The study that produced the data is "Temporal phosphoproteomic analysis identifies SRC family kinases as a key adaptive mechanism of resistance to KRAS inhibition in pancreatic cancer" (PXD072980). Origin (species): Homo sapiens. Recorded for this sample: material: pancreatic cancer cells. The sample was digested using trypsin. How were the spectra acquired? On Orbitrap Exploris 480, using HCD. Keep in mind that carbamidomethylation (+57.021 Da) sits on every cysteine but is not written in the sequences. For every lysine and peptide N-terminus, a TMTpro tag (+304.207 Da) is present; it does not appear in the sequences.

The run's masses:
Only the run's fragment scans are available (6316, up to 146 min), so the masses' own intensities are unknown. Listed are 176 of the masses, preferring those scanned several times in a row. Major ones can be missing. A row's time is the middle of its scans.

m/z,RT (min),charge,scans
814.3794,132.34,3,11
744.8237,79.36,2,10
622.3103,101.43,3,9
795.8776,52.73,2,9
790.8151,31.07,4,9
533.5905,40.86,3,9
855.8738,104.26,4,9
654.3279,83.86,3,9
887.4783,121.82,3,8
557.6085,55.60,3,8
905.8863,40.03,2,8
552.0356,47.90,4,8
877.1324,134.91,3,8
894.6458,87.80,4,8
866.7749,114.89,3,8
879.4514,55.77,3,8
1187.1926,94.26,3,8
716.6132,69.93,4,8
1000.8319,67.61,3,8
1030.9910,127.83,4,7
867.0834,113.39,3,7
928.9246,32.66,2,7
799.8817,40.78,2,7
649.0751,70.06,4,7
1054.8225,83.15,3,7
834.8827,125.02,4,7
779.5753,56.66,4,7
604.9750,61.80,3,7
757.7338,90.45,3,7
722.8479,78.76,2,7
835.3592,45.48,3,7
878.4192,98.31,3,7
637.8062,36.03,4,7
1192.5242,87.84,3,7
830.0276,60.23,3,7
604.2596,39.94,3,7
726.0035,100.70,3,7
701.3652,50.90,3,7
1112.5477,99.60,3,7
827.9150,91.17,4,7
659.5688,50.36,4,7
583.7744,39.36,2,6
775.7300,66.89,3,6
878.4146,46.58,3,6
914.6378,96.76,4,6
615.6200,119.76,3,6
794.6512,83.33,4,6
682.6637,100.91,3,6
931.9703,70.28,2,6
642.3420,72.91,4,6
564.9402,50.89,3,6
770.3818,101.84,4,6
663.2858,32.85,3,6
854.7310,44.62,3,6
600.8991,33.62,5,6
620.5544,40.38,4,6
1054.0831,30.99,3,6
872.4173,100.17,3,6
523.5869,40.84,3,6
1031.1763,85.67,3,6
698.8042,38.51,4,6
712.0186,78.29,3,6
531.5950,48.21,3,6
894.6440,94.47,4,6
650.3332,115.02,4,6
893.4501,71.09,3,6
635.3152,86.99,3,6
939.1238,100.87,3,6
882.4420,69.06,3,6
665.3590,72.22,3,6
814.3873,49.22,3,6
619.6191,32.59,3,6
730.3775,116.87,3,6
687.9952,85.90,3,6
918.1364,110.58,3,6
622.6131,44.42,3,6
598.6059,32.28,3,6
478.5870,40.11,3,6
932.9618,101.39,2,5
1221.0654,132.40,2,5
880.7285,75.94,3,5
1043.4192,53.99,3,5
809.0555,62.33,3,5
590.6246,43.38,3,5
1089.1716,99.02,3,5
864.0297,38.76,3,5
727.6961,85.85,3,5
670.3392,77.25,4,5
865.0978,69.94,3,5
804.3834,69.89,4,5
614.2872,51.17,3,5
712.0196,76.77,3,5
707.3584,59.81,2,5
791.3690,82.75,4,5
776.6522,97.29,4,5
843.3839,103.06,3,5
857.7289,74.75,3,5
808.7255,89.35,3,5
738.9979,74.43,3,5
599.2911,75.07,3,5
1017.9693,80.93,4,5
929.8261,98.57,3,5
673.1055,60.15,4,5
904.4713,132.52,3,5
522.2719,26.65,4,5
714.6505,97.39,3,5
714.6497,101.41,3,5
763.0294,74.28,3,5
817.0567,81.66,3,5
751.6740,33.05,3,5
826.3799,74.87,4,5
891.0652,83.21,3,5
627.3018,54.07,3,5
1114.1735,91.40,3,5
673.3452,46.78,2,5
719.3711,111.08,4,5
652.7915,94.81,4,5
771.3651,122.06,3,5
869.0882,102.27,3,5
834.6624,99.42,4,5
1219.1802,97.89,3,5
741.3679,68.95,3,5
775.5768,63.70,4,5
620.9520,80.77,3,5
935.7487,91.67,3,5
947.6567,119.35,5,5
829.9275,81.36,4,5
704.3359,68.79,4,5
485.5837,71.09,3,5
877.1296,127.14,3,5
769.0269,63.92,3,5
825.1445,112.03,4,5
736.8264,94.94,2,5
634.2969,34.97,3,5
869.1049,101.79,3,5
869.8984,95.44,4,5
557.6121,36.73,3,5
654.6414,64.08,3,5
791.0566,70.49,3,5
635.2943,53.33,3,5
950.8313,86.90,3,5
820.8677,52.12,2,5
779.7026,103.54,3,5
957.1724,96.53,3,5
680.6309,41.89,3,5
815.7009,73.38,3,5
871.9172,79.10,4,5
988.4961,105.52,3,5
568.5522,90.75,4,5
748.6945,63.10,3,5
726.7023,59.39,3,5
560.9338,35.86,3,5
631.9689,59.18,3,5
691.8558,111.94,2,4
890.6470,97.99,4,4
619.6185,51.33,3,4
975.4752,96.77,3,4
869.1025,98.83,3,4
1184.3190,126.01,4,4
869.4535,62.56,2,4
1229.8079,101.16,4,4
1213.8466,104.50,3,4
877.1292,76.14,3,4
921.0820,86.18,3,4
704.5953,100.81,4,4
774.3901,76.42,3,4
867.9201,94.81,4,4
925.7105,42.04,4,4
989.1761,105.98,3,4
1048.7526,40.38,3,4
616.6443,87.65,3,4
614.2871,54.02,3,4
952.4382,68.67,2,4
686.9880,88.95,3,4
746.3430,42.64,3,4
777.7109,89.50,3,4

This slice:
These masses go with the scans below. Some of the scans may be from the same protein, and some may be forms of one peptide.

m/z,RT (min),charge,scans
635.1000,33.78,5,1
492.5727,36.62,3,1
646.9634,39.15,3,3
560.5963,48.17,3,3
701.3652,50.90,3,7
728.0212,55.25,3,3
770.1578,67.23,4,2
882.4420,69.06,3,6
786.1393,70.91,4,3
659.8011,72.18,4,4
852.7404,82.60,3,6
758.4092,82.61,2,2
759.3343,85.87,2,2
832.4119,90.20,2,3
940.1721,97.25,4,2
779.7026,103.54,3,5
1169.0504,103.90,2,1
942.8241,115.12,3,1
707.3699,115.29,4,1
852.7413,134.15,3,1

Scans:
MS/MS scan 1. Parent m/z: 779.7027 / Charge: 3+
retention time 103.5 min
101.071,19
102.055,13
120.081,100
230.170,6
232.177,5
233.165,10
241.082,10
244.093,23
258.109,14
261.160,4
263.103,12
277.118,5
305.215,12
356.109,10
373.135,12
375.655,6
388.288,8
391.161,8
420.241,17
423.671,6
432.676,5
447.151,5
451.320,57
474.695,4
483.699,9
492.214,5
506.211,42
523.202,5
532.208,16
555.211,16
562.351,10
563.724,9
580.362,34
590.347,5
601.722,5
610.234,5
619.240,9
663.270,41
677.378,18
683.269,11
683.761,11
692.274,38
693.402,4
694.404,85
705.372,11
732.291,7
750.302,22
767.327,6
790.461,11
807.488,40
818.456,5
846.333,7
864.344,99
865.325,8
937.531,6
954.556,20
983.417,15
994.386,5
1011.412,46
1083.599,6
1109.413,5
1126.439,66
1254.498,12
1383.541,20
Proposed peptide: DY(ph)SNFDQEFLNEK, confident
From: Protein kinase C delta type (PRKCD, Q05655)
Assigned peaks:
- imm(Q), 101.071
- imm(E), 102.055
- imm(F), 120.081
- internal FL-CO, 233.165
- internal DQ, 244.093
- internal QE, 258.109
- internal FL, 261.160
- internal FD, 263.103
- internal EF, 277.118
- whole tag, 305.215
- internal DQE, 373.135
- internal FDQ, 391.161
- b(1), 420.241
- y(1), 451.320
- y(2)-H2O, 562.351
- y(2), 580.362
- b(2), 663.270
- y(3)-NH3, 677.378
- y(3), 694.404
- b(3)-H2O, 732.291
- b(3), 750.302
- y(4)-NH3, 790.461
- y(4), 807.488
- b(4)-H2O, 846.333
- b(4), 864.344
- y(5)-NH3, 937.531
- y(5), 954.556
- a(5), 983.417
- b(5)-NH3, 994.386
- b(5), 1011.412
- y(6), 1083.599
- b(6)-NH3, 1109.413
- b(6), 1126.439
- b(7), 1254.498
- b(8), 1383.541

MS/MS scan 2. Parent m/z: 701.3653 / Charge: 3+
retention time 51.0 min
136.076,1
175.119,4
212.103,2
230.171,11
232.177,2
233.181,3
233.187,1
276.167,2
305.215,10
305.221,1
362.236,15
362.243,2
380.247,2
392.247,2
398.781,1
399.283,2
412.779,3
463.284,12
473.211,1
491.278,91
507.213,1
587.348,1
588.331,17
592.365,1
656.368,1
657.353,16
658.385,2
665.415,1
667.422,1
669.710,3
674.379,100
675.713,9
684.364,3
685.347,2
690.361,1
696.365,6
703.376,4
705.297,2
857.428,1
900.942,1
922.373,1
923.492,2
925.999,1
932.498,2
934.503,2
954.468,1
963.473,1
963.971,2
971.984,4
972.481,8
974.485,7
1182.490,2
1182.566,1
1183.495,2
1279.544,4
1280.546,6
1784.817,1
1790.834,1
Proposed peptide: SKPPYTDY(ph)VSTR, probable
From: Serine/threonine-protein kinase ICK (CILK1, Q9UPZ9)
Assigned peaks:
- imm(Y), 136.076
- y(1), 175.119
- y(2), 276.167
- whole tag, 305.215
- b(1), 392.247
- b(2)²⁺, 412.779
- y(5), 705.297

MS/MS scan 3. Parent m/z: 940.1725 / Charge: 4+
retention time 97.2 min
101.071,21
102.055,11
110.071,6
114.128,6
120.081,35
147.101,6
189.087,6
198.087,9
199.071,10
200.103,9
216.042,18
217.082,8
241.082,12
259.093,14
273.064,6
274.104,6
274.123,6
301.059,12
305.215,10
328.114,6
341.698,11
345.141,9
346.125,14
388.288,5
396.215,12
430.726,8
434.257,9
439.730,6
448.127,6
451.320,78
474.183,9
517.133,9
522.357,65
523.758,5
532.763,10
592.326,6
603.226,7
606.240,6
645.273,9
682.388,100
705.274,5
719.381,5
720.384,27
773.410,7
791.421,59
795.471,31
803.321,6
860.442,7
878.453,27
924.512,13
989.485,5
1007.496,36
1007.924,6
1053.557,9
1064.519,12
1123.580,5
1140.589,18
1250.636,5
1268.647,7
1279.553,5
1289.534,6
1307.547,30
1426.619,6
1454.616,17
Proposed peptide: EGTQASEGY(ph)FSQSQEEEFAQSEELCAK, confident
From: Drebrin (DBN1, Q16643)
Assigned peaks:
- imm(Q), 101.071
- imm(E), 102.055
- imm(F), 120.081
- internal SE-CO, 189.087
- internal SE-H2O, 199.071
- internal QA, 200.103
- imm(Y(ph)), 216.042
- internal SE, 217.082
- internal EE-H2O, 241.082
- internal EE, 259.093
- internal GY(ph)-CO, 273.064
- internal SEG, 274.104
- internal LC, 274.123
- internal GY(ph), 301.059
- whole tag, 305.215
- internal SEE-H2O, 328.114
- y(3)²⁺, 341.698
- internal SQE, 345.141
- internal SEE, 346.125
- b(1), 434.257
- internal GY(ph)F, 448.127
- y(1), 451.320
- internal SQEE, 474.183
- internal SEGY(ph), 517.133
- y(2), 522.357
- b(3), 592.326
- y(3), 682.388
- b(4), 720.384
- b(5)-H2O, 773.410
- b(5), 791.421
- y(4), 795.471
- b(6)-H2O, 860.442
- b(6), 878.453
- y(5), 924.512
- b(7)-H2O, 989.485
- b(7), 1007.496
- y(6), 1053.557
- b(8), 1064.519
- y(7), 1140.589
- y(8)-H2O, 1250.636
- y(8), 1268.647
- a(9), 1279.553
- b(9)-H2O, 1289.534
- b(9), 1307.547
- a(10), 1426.619
- b(10), 1454.616

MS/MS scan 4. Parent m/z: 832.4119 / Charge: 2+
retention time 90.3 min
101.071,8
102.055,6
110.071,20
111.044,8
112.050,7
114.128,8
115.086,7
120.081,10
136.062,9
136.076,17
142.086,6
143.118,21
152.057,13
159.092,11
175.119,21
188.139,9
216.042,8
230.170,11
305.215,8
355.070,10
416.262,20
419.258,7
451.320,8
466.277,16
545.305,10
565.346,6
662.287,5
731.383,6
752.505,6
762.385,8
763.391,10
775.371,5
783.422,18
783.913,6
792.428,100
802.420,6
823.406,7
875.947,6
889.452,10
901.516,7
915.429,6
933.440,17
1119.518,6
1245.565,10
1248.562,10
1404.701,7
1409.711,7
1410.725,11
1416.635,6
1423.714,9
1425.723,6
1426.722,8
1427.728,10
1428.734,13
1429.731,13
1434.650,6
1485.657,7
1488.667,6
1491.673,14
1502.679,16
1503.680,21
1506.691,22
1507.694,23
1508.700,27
Proposed peptide: NY(ph)ISAWELQR, confident
From: WD repeat-containing protein 18 (WDR18, Q9BV38)
Assigned peaks:
- imm(Q), 101.071
- imm(E), 102.055
- imm(Y), 136.076
- imm(W), 159.092
- y(1), 175.119
- imm(Y(ph)), 216.042
- whole tag, 305.215
- y(3), 416.262
- b(1), 419.258
- y(4), 545.305
- b(2), 662.287
- y(5), 731.383
- b(3), 775.371
- precursor-H3PO4²⁺, 783.422
- y(6), 802.420
- precursor-H2O²⁺, 823.406
- y(7), 889.452
- b(5)-H2O, 915.429
- b(5), 933.440
- b(6), 1119.518
- y(9), 1245.565
- b(7), 1248.562

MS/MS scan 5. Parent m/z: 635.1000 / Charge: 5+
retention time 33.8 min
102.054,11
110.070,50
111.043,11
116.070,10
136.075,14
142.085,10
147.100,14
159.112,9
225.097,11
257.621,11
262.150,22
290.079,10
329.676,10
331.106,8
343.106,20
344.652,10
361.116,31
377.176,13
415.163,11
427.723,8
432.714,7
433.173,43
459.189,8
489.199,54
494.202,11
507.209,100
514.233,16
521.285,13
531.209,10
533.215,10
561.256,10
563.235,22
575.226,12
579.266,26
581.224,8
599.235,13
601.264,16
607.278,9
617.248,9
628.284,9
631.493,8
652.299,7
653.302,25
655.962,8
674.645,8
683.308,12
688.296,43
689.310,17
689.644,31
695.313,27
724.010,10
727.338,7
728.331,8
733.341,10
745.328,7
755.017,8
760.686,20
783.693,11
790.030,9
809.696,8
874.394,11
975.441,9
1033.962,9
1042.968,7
Proposed peptide: SEHSHSTTLPRDY(ph)STLTSVSSHDSR, likely; SEHS(ph)HSTTLPRDYSTLTSVSSHDSR, unlikely
These differ only in where the modification sits.
From: Integrin beta-4 (ITGB4, P16144)
Assigned peaks under the best match:
- imm(E), 102.054
- imm(H), 110.070
- imm(Y), 136.075
- y(4)²⁺, 257.621
- y(2), 262.150
- b(3)²⁺, 329.676
- y(6)²⁺, 344.652
- y(3), 377.176
- b(5)-H2O²⁺, 432.714
- y(4), 514.233
- b(2), 521.285
- y(5), 601.264
- precursor-H2O⁵⁺, 631.493
- y(6), 688.296
- b(15)³⁺, 695.313
- y(21)³⁺, 809.696
- y(8), 874.394
- y(9), 975.441
- b(15)-NH3²⁺, 1033.962
- y(18)-NH3²⁺, 1042.968

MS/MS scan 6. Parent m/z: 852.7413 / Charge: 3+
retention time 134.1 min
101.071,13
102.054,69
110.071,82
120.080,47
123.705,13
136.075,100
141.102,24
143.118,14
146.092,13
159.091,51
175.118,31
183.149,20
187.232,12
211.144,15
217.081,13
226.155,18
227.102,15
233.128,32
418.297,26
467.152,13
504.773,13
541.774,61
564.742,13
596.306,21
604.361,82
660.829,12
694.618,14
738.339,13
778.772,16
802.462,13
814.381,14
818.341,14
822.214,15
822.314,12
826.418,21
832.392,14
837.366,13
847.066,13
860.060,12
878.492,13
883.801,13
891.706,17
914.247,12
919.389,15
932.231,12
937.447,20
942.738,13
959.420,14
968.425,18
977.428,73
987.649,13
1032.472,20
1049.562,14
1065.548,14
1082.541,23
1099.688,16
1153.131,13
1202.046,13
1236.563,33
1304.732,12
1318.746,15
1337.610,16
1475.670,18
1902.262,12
Proposed peptide: IADPEHDHTGFLTEY(ph)VATR, confident
From: Mitogen-activated protein kinase 3 (MAPK3, P27361)
Assigned peaks:
- imm(E), 102.054
- imm(H), 110.071
- imm(F), 120.080
- imm(Y), 136.075
- y(1), 175.118
- internal PE, 227.102
- b(1), 418.297
- b(7)²⁺, 541.774
- b(3), 604.361
- b(9)²⁺, 660.829
- y(6), 818.341
- precursor-NH3³⁺, 847.066
- y(7), 919.389
- y(8), 1032.472
- b(7), 1082.541
- y(10), 1236.563
- y(11), 1337.610

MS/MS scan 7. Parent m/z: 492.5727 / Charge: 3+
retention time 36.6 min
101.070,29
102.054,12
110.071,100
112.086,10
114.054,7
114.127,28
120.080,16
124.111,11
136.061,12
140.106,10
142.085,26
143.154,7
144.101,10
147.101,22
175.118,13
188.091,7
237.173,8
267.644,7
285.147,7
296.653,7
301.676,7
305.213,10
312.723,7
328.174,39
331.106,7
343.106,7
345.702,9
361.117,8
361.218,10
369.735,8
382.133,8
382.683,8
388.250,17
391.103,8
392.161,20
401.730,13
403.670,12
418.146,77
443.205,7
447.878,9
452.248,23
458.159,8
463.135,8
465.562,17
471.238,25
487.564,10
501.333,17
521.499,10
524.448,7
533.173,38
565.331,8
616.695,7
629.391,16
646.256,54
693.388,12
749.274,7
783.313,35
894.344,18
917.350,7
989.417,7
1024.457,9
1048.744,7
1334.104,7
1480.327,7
Proposed peptide: M(ox)LQHIDY(ph)R, confident
From: Small nuclear ribonucleoprotein-associated proteins B and B' (SNRPB, P14678) (or a close relative)
Assigned peaks:
- imm(Q), 101.070
- imm(H), 110.071
- imm(R-NH3), 112.086
- y(1), 175.118
- whole tag, 305.213
- y(5)²⁺, 392.161
- y(2), 418.146
- b(1), 452.248
- precursor-CH4SO³⁺, 471.238
- b(2)-CH4SO, 501.333
- y(3), 533.173
- b(2), 565.331
- b(3)-CH4SO, 629.391
- y(4), 646.256
- b(3), 693.388
- y(5), 783.313
- y(6)-NH3, 894.344
- y(7), 1024.457

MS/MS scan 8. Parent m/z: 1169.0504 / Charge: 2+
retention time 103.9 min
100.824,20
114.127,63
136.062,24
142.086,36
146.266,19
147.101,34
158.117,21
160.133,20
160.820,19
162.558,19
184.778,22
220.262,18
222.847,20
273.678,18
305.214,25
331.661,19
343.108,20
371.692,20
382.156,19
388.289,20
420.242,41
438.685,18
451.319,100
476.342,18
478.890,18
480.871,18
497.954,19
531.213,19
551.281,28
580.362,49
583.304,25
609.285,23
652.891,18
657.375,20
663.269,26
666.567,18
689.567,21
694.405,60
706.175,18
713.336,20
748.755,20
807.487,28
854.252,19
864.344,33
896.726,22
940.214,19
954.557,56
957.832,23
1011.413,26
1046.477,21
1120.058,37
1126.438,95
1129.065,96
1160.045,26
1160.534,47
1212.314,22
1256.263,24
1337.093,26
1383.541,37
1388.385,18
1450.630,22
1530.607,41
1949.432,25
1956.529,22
Same neutral mass as scan 1, at another charge and at about the same time. Shared peaks include that scan's b(5), b(6), b(8), y(1), y(2), y(3), y(4) and y(5).
Proposed peptide: DY(ph)SNFDQEFLNEK, confident
From: Protein kinase C delta type (PRKCD, Q05655)
Assigned peaks:
- whole tag, 305.214
- b(1), 420.242
- y(1), 451.319
- y(2), 580.362
- b(2), 663.269
- y(3), 694.405
- y(4), 807.487
- b(4), 864.344
- y(5), 954.557
- b(5), 1011.413
- precursor-H3PO4²⁺, 1120.058
- b(6), 1126.438
- precursor-H2O²⁺, 1160.045
- precursor-NH3²⁺, 1160.534
- b(8), 1383.541
- b(9), 1530.607

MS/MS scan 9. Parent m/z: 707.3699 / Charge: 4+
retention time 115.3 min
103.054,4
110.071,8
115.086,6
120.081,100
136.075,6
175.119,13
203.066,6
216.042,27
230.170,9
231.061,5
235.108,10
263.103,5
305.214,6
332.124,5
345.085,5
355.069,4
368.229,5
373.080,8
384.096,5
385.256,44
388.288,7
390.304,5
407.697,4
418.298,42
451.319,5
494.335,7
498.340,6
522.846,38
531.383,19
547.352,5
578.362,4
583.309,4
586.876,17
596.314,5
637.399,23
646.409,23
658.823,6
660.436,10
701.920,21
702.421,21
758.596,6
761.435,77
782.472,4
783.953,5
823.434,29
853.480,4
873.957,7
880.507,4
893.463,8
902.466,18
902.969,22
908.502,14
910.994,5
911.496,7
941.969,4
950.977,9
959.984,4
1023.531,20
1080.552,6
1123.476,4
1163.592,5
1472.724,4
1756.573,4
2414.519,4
Proposed peptide: LLDDFDGTY(ph)ETQGGKIPIR, probable; LLDDFDGT(ph)YETQGGKIPIR, unlikely
These differ only in where the modification sits.
From: Ephrin type-A receptor 1 (EPHA1, P21709)
Assigned peaks under the best match:
- imm(F), 120.081
- imm(Y), 136.075
- y(1), 175.119
- internal DD-CO, 203.066
- imm(Y(ph)), 216.042
- internal DD, 231.061
- internal DF-CO, 235.108
- internal DF, 263.103
- whole tag, 305.214
- internal TY(ph), 345.085
- internal Y(ph)E-H2O, 355.069
- y(3)-NH3, 368.229
- internal Y(ph)E, 373.080
- y(3), 385.256
- a(1), 390.304
- b(1), 418.298
- y(6)²⁺, 494.335
- y(4), 498.340
- y(7)²⁺, 522.846
- b(2), 531.383
- internal GGK, 547.352
- y(8)-NH3²⁺, 578.362
- y(8)²⁺, 586.876
- y(9)²⁺, 637.399
- b(3), 646.409
- internal GGKI, 660.436
- y(10)²⁺, 701.920
- y(10)²⁺+i, 702.421
- b(4), 761.435
- y(11)²⁺, 823.434
- y(12)²⁺, 873.957
- a(5), 880.507
- y(13)-H2O²⁺, 893.463
- y(13)²⁺, 902.466
- y(13)²⁺+i, 902.969
- b(5), 908.502
- y(14)-H2O²⁺, 950.977
- y(14)²⁺, 959.984
- b(6), 1023.531
- b(7), 1080.552
- b(8)-H2O, 1163.592

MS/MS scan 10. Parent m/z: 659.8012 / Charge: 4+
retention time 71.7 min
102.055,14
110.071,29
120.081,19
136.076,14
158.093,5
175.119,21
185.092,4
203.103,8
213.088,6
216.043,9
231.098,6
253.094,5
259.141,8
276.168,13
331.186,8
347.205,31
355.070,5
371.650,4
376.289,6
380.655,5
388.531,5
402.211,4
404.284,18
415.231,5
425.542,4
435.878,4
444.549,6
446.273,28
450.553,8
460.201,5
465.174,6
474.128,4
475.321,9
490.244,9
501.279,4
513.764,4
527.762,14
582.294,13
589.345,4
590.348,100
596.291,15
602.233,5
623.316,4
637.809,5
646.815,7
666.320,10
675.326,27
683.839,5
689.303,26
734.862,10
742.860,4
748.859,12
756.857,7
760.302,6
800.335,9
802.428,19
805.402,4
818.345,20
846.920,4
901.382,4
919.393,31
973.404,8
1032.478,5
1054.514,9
Relative to scan 6, the neutral mass is about 79.97 Da heavier. The peaks in common include scan 6's y(1), y(6), y(7) and y(8).
Proposed peptide: IADPEHDHT(ph)GFLTEY(ph)VATR, probable
From: Mitogen-activated protein kinase 3 (MAPK3, P27361)
Assigned peaks:
- imm(E), 102.055
- imm(H), 110.071
- imm(F), 120.081
- imm(Y), 136.076
- y(1)-NH3, 158.093
- y(1), 175.119
- imm(Y(ph)), 216.043
- y(2)-NH3, 259.141
- y(2), 276.168
- y(3), 347.205
- y(4), 446.273
- y(7)²⁺, 460.201
- internal TEY(ph), 474.128
- y(5), 689.303
- y(6)-H2O, 800.335
- y(6), 818.345
- y(7)-H2O, 901.382
- y(7), 919.393
- y(8), 1032.478

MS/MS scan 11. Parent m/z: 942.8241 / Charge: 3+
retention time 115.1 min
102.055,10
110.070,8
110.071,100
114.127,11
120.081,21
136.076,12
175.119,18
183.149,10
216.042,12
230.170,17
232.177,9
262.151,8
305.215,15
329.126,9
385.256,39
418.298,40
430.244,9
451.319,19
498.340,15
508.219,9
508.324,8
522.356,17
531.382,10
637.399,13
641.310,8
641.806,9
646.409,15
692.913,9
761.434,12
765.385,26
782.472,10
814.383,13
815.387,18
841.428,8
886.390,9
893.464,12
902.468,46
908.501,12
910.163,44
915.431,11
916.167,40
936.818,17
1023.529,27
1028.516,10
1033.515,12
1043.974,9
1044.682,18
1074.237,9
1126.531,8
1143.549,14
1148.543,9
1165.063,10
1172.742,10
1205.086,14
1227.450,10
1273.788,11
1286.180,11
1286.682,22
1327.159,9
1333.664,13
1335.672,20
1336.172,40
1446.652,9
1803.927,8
Same neutral mass as scan 9, in a different charge state and at about the same time. The peaks in common include scan 9's b(4), b(5), b(6), y(1), y(3), y(4), y(9)²⁺ and y(13)²⁺.
Proposed peptide: LLDDFDGTY(ph)ETQGGKIPIR, confident
From: Ephrin type-A receptor 1 (EPHA1, P21709)
Assigned peaks:
- imm(E), 102.055
- imm(F), 120.081
- imm(Y), 136.076
- y(1), 175.119
- imm(Y(ph)), 216.042
- whole tag, 305.215
- y(3), 385.256
- b(1), 418.298
- y(4), 498.340
- b(2), 531.382
- y(9)²⁺, 637.399
- b(3), 646.409
- y(10)-H2O²⁺, 692.913
- b(4), 761.434
- y(13)-H2O²⁺, 893.464
- y(13)²⁺, 902.468
- b(5), 908.501
- precursor-H3PO4³⁺, 910.163
- precursor-H2O³⁺, 936.818
- b(6), 1023.529
- y(15)²⁺, 1033.515
- y(7), 1044.682
- y(17)²⁺, 1148.543
- b(15)²⁺, 1165.063
- y(8), 1172.742
- y(18)²⁺, 1205.086
- y(9), 1273.788
- y(13), 1803.927

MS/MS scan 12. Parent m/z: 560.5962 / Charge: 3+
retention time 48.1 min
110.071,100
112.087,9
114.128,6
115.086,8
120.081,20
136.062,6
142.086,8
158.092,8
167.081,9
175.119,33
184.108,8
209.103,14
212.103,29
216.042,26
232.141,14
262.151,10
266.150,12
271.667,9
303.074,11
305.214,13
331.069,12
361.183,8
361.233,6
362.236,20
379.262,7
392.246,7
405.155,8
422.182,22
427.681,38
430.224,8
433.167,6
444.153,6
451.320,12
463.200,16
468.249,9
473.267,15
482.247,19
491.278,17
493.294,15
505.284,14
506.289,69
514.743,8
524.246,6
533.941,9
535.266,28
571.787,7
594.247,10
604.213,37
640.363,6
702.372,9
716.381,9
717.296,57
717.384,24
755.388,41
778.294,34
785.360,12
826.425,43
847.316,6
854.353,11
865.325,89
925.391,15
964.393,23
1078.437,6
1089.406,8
Proposed peptide: STFDAHIY(ph)EGR, confident
From: Protein kinase C delta type (PRKCD, Q05655)
Assigned peaks:
- imm(H), 110.071
- imm(R-NH3), 112.087
- imm(F), 120.081
- y(1)-NH3, 158.092
- y(1), 175.119
- internal AH, 209.103
- imm(Y(ph)), 216.042
- y(2), 232.141
- whole tag, 305.214
- y(3), 361.183
- b(1), 392.246
- y(6)²⁺, 427.681
- y(7)²⁺, 463.200
- b(6)²⁺, 482.247
- b(2), 493.294
- y(9)²⁺, 594.247
- y(4), 604.213
- b(3), 640.363
- y(5), 717.296
- b(4), 755.388
- b(5), 826.425
- y(6), 854.353
- y(7), 925.391

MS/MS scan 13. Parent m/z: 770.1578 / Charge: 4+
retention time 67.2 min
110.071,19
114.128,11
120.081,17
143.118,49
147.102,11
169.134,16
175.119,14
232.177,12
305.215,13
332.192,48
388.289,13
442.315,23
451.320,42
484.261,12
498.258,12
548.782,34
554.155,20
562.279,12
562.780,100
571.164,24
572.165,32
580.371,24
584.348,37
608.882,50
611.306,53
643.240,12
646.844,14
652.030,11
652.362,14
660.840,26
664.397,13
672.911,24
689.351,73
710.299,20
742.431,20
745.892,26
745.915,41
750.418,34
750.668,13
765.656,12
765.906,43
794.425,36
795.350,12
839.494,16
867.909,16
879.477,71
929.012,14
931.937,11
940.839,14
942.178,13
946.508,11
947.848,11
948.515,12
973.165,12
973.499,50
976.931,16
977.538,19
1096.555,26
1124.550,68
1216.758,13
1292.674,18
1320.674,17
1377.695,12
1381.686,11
Proposed peptide: RSDSASSEPVGIY(ph)QGFEKK, confident
From: Protein kinase C delta type (PRKCD, Q05655)
Assigned peaks:
- imm(F), 120.081
- whole tag, 305.215
- b(3)²⁺, 332.192
- y(2)²⁺, 442.315
- y(1), 451.320
- b(7)²⁺, 498.258
- b(8)²⁺, 562.780
- y(4)²⁺, 580.371
- y(5)²⁺, 608.882
- b(9)²⁺, 611.306
- y(11)³⁺, 652.030
- y(11)³⁺+i, 652.362
- b(10)²⁺, 660.840
- y(6)-NH3²⁺, 664.397
- y(6)²⁺, 672.911
- b(11)²⁺, 689.351
- b(12)²⁺, 745.892
- precursor-H2O⁴⁺, 765.656
- precursor-NH3⁴⁺, 765.906
- y(7)²⁺, 794.425
- y(9)²⁺, 879.477
- y(10)²⁺, 929.012
- y(11)²⁺, 977.538
- a(8), 1096.555
- b(8), 1124.550
- y(5), 1216.758
- a(10), 1292.674
- b(10), 1320.674
- b(11), 1377.695

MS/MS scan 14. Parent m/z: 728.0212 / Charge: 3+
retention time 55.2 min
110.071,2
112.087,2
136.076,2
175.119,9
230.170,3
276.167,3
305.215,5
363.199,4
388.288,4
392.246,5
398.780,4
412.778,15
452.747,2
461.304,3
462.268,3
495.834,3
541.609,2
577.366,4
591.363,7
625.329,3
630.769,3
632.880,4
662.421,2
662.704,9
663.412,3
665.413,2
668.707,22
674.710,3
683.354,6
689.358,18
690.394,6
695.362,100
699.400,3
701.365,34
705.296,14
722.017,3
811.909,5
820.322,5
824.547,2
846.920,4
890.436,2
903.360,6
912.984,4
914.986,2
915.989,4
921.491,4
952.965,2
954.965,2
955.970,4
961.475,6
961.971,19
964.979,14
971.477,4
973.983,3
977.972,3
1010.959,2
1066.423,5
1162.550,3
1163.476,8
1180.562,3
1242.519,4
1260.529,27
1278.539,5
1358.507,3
Relative to scan 2, the neutral mass is about 79.97 Da heavier. Recurring here: that scan's b(1), b(2)²⁺, y(1), y(2) and y(5).
Proposed peptide: SKPPYT(ph)DY(ph)VSTR, confident
From: Serine/threonine-protein kinase ICK (CILK1, Q9UPZ9)
Assigned peaks:
- imm(R-NH3), 112.087
- imm(Y), 136.076
- y(1), 175.119
- y(2), 276.167
- whole tag, 305.215
- y(3), 363.199
- b(1), 392.246
- b(2)²⁺, 412.778
- b(3)²⁺, 461.304
- y(4), 462.268
- b(5)²⁺, 591.363
- y(10)-H3PO4²⁺, 630.769
- b(6)-H3PO4²⁺, 632.880
- b(7)-H3PO4²⁺, 690.394
- precursor-H3PO4³⁺, 695.362
- y(5), 705.296
- precursor-H2O³⁺, 722.017
- b(8)-H3PO4²⁺, 811.909
- y(6), 820.322
- b(2), 824.547
- y(11)-H3PO4²⁺, 846.920
- y(7)-H3PO4, 903.360
- y(8)-H3PO4, 1066.423
- y(9)-H3PO4, 1163.476
- y(10)-H3PO4, 1260.529
- y(10), 1358.507

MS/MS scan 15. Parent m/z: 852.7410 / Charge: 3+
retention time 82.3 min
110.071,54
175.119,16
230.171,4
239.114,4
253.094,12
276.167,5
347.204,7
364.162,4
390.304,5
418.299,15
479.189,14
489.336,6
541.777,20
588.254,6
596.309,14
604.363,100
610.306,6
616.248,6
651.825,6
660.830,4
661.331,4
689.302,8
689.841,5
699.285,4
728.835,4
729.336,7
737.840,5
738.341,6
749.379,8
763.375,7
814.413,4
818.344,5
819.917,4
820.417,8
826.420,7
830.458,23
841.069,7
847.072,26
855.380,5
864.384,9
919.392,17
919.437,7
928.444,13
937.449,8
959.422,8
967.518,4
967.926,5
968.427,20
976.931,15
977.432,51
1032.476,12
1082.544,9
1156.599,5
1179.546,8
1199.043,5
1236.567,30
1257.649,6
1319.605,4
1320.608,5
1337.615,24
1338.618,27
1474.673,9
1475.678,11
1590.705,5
The same precursor as scan 6, but 52 min earlier. Recurring here: that scan's b(7)²⁺, b(9)²⁺, y(1), y(6), y(7), y(8), y(10) and y(11).
Proposed peptide: IADPEHDHTGFLTEY(ph)VATR, confident
From: Mitogen-activated protein kinase 3 (MAPK3, P27361)
Assigned peaks:
- imm(H), 110.071
- y(1), 175.119
- internal HT, 239.114
- internal HD, 253.094
- y(2), 276.167
- y(3), 347.204
- internal PEH, 364.162
- a(1), 390.304
- b(1), 418.299
- internal DPEH, 479.189
- b(2), 489.336
- b(7)²⁺, 541.777
- b(3), 604.363
- b(8)²⁺, 610.306
- internal PEHDH, 616.248
- b(9)-H2O²⁺, 651.825
- b(9)²⁺, 660.830
- b(9)²⁺+i, 661.331
- y(5), 689.302
- y(12)-H2O²⁺, 728.835
- y(12)²⁺, 737.840
- y(12)²⁺+i, 738.341
- y(6), 818.344
- b(5), 830.458
- precursor-NH3³⁺, 847.072
- y(7), 919.392
- b(6), 967.518
- y(16)-H2O²⁺, 967.926
- y(16)-NH3²⁺, 968.427
- y(16)²⁺, 976.931
- y(8), 1032.476
- b(7), 1082.544
- y(9), 1179.546
- y(10), 1236.567
- y(11)-H2O, 1319.605
- y(11)-H2O+i, 1320.608
- y(11), 1337.615
- y(11)+i, 1338.618
- y(12), 1474.673
- y(12)+i, 1475.678

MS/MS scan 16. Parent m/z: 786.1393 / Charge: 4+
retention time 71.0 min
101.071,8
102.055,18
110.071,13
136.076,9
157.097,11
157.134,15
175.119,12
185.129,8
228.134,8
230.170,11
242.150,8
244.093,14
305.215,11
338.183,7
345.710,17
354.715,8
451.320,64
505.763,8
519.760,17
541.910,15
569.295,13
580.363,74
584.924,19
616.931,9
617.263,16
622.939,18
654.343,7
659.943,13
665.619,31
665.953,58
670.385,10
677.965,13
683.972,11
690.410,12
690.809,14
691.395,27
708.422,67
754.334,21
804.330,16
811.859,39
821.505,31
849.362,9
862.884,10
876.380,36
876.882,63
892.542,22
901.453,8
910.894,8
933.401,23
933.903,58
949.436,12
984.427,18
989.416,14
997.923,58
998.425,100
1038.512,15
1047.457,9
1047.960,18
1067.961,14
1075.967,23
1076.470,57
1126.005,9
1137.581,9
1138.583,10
Proposed peptide: HIDCAHVY(ph)QNENEVGVAIQEK, confident
From: Aldo-keto reductase family 1 member B1 (AKR1B1, P15121)
Assigned peaks:
- imm(Q), 101.071
- imm(E), 102.055
- imm(H), 110.071
- imm(Y), 136.076
- internal VG, 157.097
- internal AI-CO, 157.134
- internal AI, 185.129
- internal GVA, 228.134
- internal IQ, 242.150
- internal NE, 244.093
- whole tag, 305.215
- y(3)-H2O²⁺, 345.710
- y(3)²⁺, 354.715
- y(1), 451.320
- b(6)²⁺, 519.760
- b(7)²⁺, 569.295
- y(2), 580.363
- b(13)³⁺, 665.619
- b(13)³⁺+i, 665.953
- b(3), 670.385
- y(3)-H2O, 690.410
- b(8)²⁺, 690.809
- y(3)-NH3, 691.395
- y(3), 708.422
- b(10)²⁺, 811.859
- y(4), 821.505
- b(11)²⁺, 876.380
- b(11)²⁺+i, 876.882
- y(5), 892.542
- b(5), 901.453
- b(12)²⁺, 933.401
- b(13)-NH3²⁺, 989.416
- b(13)²⁺, 997.923
- b(13)²⁺+i, 998.425
- b(6), 1038.512
- b(14)²⁺, 1047.457
- b(14)²⁺+i, 1047.960
- b(15)²⁺, 1075.967
- b(15)²⁺+i, 1076.470
- b(7), 1137.581
- b(7)+i, 1138.583

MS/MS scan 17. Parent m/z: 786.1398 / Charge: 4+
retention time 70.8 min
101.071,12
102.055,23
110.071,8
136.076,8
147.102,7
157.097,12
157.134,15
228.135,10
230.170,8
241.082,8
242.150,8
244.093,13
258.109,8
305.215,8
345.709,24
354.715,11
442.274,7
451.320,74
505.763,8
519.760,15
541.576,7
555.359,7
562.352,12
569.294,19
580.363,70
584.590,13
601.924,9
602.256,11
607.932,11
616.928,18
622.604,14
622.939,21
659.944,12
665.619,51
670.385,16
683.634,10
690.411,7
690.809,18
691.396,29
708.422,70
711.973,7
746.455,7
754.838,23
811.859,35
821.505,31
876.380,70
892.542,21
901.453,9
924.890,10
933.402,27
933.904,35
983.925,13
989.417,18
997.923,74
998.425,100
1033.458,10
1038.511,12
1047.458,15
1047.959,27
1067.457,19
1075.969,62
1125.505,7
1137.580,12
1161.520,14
The same precursor as scan 16 and at about the same time. Shared peaks include that scan's b(14)²⁺, b(15)²⁺, y(1), y(2), y(3), y(3)²⁺, y(4) and y(5).
Proposed peptide: HIDCAHVY(ph)QNENEVGVAIQEK, confident
From: Aldo-keto reductase family 1 member B1 (AKR1B1, P15121)
Assigned peaks:
- imm(Q), 101.071
- imm(E), 102.055
- imm(H), 110.071
- imm(Y), 136.076
- internal VG, 157.097
- internal GVA, 228.135
- internal IQ, 242.150
- internal NE, 244.093
- internal QE, 258.109
- whole tag, 305.215
- y(3)-H2O²⁺, 345.709
- y(3)²⁺, 354.715
- b(1), 442.274
- y(1), 451.320
- b(6)²⁺, 519.760
- b(10)³⁺, 541.576
- b(2), 555.359
- y(2)-H2O, 562.352
- b(7)²⁺, 569.294
- y(2), 580.363
- b(11)³⁺, 584.590
- b(12)³⁺, 622.604
- b(12)³⁺+i, 622.939
- b(13)³⁺, 665.619
- b(3), 670.385
- y(3)-H2O, 690.411
- b(8)²⁺, 690.809
- y(3)-NH3, 691.396
- y(3), 708.422
- b(9)²⁺, 754.838
- b(10)²⁺, 811.859
- y(4), 821.505
- b(11)²⁺, 876.380
- y(5), 892.542
- b(5), 901.453
- b(12)-NH3²⁺, 924.890
- b(12)²⁺, 933.402
- b(12)²⁺+i, 933.904
- b(13)-NH3²⁺, 989.417
- b(13)²⁺, 997.923
- b(13)²⁺+i, 998.425
- b(6), 1038.511
- b(14)²⁺, 1047.458
- b(14)²⁺+i, 1047.959
- b(15)-NH3²⁺, 1067.457
- b(15)²⁺, 1075.969
- b(16)²⁺, 1125.505
- b(7), 1137.580

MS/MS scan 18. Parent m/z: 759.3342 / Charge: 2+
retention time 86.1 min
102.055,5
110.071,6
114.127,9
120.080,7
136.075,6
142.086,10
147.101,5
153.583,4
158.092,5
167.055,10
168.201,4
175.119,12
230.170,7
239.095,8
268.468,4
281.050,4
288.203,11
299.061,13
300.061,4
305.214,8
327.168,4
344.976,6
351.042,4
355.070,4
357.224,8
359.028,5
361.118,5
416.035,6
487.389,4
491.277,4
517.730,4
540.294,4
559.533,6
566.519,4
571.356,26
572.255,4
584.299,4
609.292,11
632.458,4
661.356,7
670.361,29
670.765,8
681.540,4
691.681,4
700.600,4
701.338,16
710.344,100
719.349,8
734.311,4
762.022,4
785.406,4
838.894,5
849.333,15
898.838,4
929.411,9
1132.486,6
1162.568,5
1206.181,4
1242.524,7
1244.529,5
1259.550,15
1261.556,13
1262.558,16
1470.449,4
Proposed peptide: ADY(ph)DTLS(ph)LR, probable
From: Plakophilin-3 (PKP3, Q9Y446)
Assigned peaks:
- imm(Y), 136.075
- y(1)-NH3, 158.092
- y(1), 175.119
- y(2), 288.203
- whole tag, 305.214
- y(3)-H3PO4, 357.224
- b(2), 491.277
- y(5)-H3PO4, 571.356
- precursor-H3PO4²⁺, 710.344
- b(3), 734.311
- b(4), 849.333
- y(7)-H3PO4, 929.411
- b(7)-H3PO4, 1132.486

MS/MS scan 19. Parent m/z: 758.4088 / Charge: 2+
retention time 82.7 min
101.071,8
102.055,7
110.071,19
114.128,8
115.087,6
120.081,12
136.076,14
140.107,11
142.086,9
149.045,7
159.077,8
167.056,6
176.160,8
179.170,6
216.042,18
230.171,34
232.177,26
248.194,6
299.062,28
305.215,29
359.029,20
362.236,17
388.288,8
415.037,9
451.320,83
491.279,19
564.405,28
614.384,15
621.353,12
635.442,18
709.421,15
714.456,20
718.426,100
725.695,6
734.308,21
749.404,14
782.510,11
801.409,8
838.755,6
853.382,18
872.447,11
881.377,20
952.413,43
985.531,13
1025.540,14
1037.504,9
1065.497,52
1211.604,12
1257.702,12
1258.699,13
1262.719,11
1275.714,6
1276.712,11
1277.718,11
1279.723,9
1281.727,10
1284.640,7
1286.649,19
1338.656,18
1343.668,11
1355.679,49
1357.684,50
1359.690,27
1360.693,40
Proposed peptide: GEY(ph)FAIK, confident
From: Protein kinase C delta type (PRKCD, Q05655)
Assigned peaks:
- imm(E), 102.055
- imm(F), 120.081
- imm(Y), 136.076
- imm(Y(ph)), 216.042
- whole tag, 305.215
- b(1), 362.236
- y(1), 451.320
- b(2), 491.279
- y(2), 564.405
- y(3), 635.442
- precursor-H3PO4²⁺, 709.421
- b(3), 734.308
- precursor-H2O²⁺, 749.404
- y(4), 782.510
- a(4), 853.382
- b(4), 881.377
- b(5), 952.413
- y(5), 1025.540
- a(6), 1037.504
- b(6), 1065.497

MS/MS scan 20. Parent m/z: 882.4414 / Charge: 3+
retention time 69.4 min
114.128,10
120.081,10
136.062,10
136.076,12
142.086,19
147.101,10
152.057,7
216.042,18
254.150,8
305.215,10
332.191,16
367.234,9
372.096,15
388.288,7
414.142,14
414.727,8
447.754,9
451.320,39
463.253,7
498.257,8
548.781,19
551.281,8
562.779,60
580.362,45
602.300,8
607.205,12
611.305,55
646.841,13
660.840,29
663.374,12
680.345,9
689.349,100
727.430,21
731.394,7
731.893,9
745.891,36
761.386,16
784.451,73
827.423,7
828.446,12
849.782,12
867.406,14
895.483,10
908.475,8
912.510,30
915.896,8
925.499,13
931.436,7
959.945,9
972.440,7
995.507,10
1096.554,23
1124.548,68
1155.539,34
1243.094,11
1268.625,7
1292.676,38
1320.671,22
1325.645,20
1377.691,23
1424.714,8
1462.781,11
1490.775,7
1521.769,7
Against scan 13, this peptide measures about 432.30 Da lighter. The peaks in common include scan 13's b(8)²⁺, b(9)²⁺, b(10), b(10)²⁺, b(11), b(11)²⁺, b(12)²⁺ and y(1). Shifted by that mass, divided by the ion's charge: scan 13's y(5) to 784.451 (y(4) here), y(11)²⁺ to 761.386 (y(10)²⁺ here).
Proposed peptide: RSDSASSEPVGIY(ph)QGFEK, confident
From: Protein kinase C delta type (PRKCD, Q05655)
Assigned peaks:
- imm(F), 120.081
- imm(Y), 136.076
- imm(Y(ph)), 216.042
- internal PVG, 254.150
- whole tag, 305.215
- b(3)²⁺, 332.191
- internal PVGI, 367.234
- internal Y(ph)Q, 372.096
- internal GIY(ph), 414.142
- y(5)-H2O²⁺, 447.754
- y(1), 451.320
- b(7)²⁺, 498.257
- b(8)²⁺, 562.779
- y(2), 580.362
- b(9)-H2O²⁺, 602.300
- b(9)²⁺, 611.305
- b(10)²⁺, 660.840
- b(3), 663.374
- b(11)-H2O²⁺, 680.345
- b(11)²⁺, 689.349
- y(3), 727.430
- b(12)²⁺, 745.891
- y(10)²⁺, 761.386
- y(4), 784.451
- precursor-H3PO4³⁺, 849.782
- b(13)²⁺, 867.406
- y(5)-NH3, 895.483
- b(6), 908.475
- y(5), 912.510
- b(14)²⁺, 931.436
- b(15)²⁺, 959.945
- b(7), 995.507
- a(8), 1096.554
- b(8), 1124.548
- y(6), 1155.539
- y(7), 1268.625
- a(10), 1292.676
- b(10), 1320.671
- y(8), 1325.645
- b(11), 1377.691
- y(9), 1424.714
- a(12), 1462.781
- b(12), 1490.775
- y(10), 1521.769

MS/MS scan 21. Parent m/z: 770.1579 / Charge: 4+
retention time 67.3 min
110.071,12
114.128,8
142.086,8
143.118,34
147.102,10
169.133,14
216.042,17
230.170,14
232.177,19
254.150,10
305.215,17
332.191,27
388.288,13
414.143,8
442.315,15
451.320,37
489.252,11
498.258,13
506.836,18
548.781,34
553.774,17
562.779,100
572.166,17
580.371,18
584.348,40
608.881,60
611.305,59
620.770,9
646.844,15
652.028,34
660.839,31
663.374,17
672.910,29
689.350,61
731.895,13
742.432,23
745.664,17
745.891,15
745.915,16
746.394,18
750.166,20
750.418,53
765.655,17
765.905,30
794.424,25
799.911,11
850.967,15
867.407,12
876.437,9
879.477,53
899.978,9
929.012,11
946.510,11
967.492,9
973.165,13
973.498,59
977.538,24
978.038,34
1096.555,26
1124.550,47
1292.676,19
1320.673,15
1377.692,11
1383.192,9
Same precursor as scan 13 and at about the same time. Shared peaks include scan 13's y(4)²⁺, y(5)²⁺, y(6)²⁺, y(7)²⁺, y(9)²⁺, y(10)²⁺, y(11)²⁺ and y(11)³⁺.
Proposed peptide: RSDSASSEPVGIY(ph)QGFEKK, confident
From: Protein kinase C delta type (PRKCD, Q05655)
Assigned peaks:
- imm(Y(ph)), 216.042
- internal PVG, 254.150
- whole tag, 305.215
- b(3)²⁺, 332.191
- internal GIY(ph), 414.143
- y(2)²⁺, 442.315
- y(1), 451.320
- b(7)-H2O²⁺, 489.252
- b(7)²⁺, 498.258
- y(3)²⁺, 506.836
- b(8)-H2O²⁺, 553.774
- b(8)²⁺, 562.779
- y(4)²⁺, 580.371
- y(5)²⁺, 608.881
- b(9)²⁺, 611.305
- y(11)³⁺, 652.028
- b(10)²⁺, 660.839
- b(3), 663.374
- y(6)²⁺, 672.910
- b(11)²⁺, 689.350
- precursor-H3PO4⁴⁺, 745.664
- b(12)²⁺, 745.891
- precursor-H3PO4⁴⁺+i, 745.915
- b(12)²⁺+i, 746.394
- precursor-H2O⁴⁺, 765.655
- precursor-NH3⁴⁺, 765.905
- y(7)²⁺, 794.424
- y(8)²⁺, 850.967
- b(13)²⁺, 867.407
- b(18)³⁺, 876.437
- y(9)²⁺, 879.477
- y(10)²⁺, 929.012
- y(11)²⁺, 977.538
- y(11)²⁺+i, 978.038
- a(8), 1096.555
- b(8), 1124.550
- a(10), 1292.676
- b(10), 1320.673
- b(11), 1377.692

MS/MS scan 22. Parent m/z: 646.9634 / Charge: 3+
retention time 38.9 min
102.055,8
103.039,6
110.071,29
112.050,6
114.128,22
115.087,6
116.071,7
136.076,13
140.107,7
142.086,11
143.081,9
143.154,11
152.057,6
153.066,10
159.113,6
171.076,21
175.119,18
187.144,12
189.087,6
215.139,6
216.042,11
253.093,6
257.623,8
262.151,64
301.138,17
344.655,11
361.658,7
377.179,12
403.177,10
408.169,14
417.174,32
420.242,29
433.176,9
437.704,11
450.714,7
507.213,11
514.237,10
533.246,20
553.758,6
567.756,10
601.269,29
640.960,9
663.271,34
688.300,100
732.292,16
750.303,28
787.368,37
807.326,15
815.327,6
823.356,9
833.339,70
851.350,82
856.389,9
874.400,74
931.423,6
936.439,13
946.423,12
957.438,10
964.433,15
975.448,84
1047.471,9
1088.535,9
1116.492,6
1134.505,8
Proposed peptide: DY(ph)STLTSVSSHDSR, confident
From: Integrin beta-4 (ITGB4, P16144)
Assigned peaks:
- imm(H), 110.071
- imm(Y), 136.076
- internal ST-H2O, 171.076
- y(1), 175.119
- internal TL-CO, 187.144
- internal ST, 189.087
- internal TL, 215.139
- imm(Y(ph)), 216.042
- internal HD, 253.093
- y(4)²⁺, 257.623
- y(2), 262.151
- y(5)²⁺, 301.138
- y(6)²⁺, 344.655
- y(3), 377.179
- b(1), 420.242
- y(8)²⁺, 437.704
- y(4), 514.237
- y(5), 601.269
- precursor-H2O³⁺, 640.960
- b(2), 663.271
- y(6), 688.300
- b(3)-H2O, 732.292
- b(3), 750.303
- y(7), 787.368
- a(4), 823.356
- b(4)-H2O, 833.339
- b(4), 851.350
- y(8)-H2O, 856.389
- y(8), 874.400
- a(5), 936.439
- b(5)-H2O, 946.423
- y(9)-H2O, 957.438
- b(5), 964.433
- y(9), 975.448
- b(6)-H2O, 1047.471
- y(10), 1088.535
- b(7)-H2O, 1134.505

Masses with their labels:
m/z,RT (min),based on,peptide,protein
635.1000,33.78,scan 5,SEHSHSTTLPRDY(ph)STLTSVSSHDSR (site uncertain),ITGB4
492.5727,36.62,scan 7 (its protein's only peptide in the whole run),M(ox)LQHIDY(ph)R,SNRPB (or a close relative) (rests on one peptide)
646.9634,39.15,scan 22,DY(ph)STLTSVSSHDSR,ITGB4
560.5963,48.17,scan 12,STFDAHIY(ph)EGR,PRKCD
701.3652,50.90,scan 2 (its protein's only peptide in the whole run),SKPPYTDY(ph)VSTR,CILK1 (rests on one peptide)
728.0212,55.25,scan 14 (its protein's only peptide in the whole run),SKPPYT(ph)DY(ph)VSTR,CILK1 (rests on one peptide)
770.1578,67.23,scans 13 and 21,RSDSASSEPVGIY(ph)QGFEKK,PRKCD
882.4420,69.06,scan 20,RSDSASSEPVGIY(ph)QGFEK,PRKCD
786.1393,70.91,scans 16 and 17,HIDCAHVY(ph)QNENEVGVAIQEK,AKR1B1
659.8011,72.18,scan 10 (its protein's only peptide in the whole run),IADPEHDHT(ph)GFLTEY(ph)VATR,MAPK3 (rests on one peptide)
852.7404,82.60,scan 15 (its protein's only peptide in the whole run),IADPEHDHTGFLTEY(ph)VATR,MAPK3 (rests on one peptide)
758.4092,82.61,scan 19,GEY(ph)FAIK,PRKCD
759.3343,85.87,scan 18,ADY(ph)DTLS(ph)LR,PKP3
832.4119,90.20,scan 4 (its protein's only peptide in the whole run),NY(ph)ISAWELQR,WDR18 (rests on one peptide)
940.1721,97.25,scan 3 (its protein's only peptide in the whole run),EGTQASEGY(ph)FSQSQEEEFAQSEELCAK,DBN1 (rests on one peptide)
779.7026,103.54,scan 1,DY(ph)SNFDQEFLNEK,PRKCD
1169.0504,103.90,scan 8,DY(ph)SNFDQEFLNEK,PRKCD
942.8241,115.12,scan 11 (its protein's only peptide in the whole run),LLDDFDGTY(ph)ETQGGKIPIR,EPHA1 (rests on one peptide)
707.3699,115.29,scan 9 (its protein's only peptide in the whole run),LLDDFDGTY(ph)ETQGGKIPIR (site uncertain),EPHA1 (rests on one peptide)
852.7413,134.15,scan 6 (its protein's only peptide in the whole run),IADPEHDHTGFLTEY(ph)VATR,MAPK3 (rests on one peptide)

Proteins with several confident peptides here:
- Scans 1, 8, 12, 13, 19, 20 and 21: 5 peptides of Protein kinase C delta type (PRKCD, Q05655). These scans cover residues 57-67, 301-319, 372-378 and 629-641 of its 676 residues.
- Scans 5 and 22: 2 peptides of Integrin beta-4 (ITGB4, P16144). These scans cover residues 1498-1522 of its 1822 residues.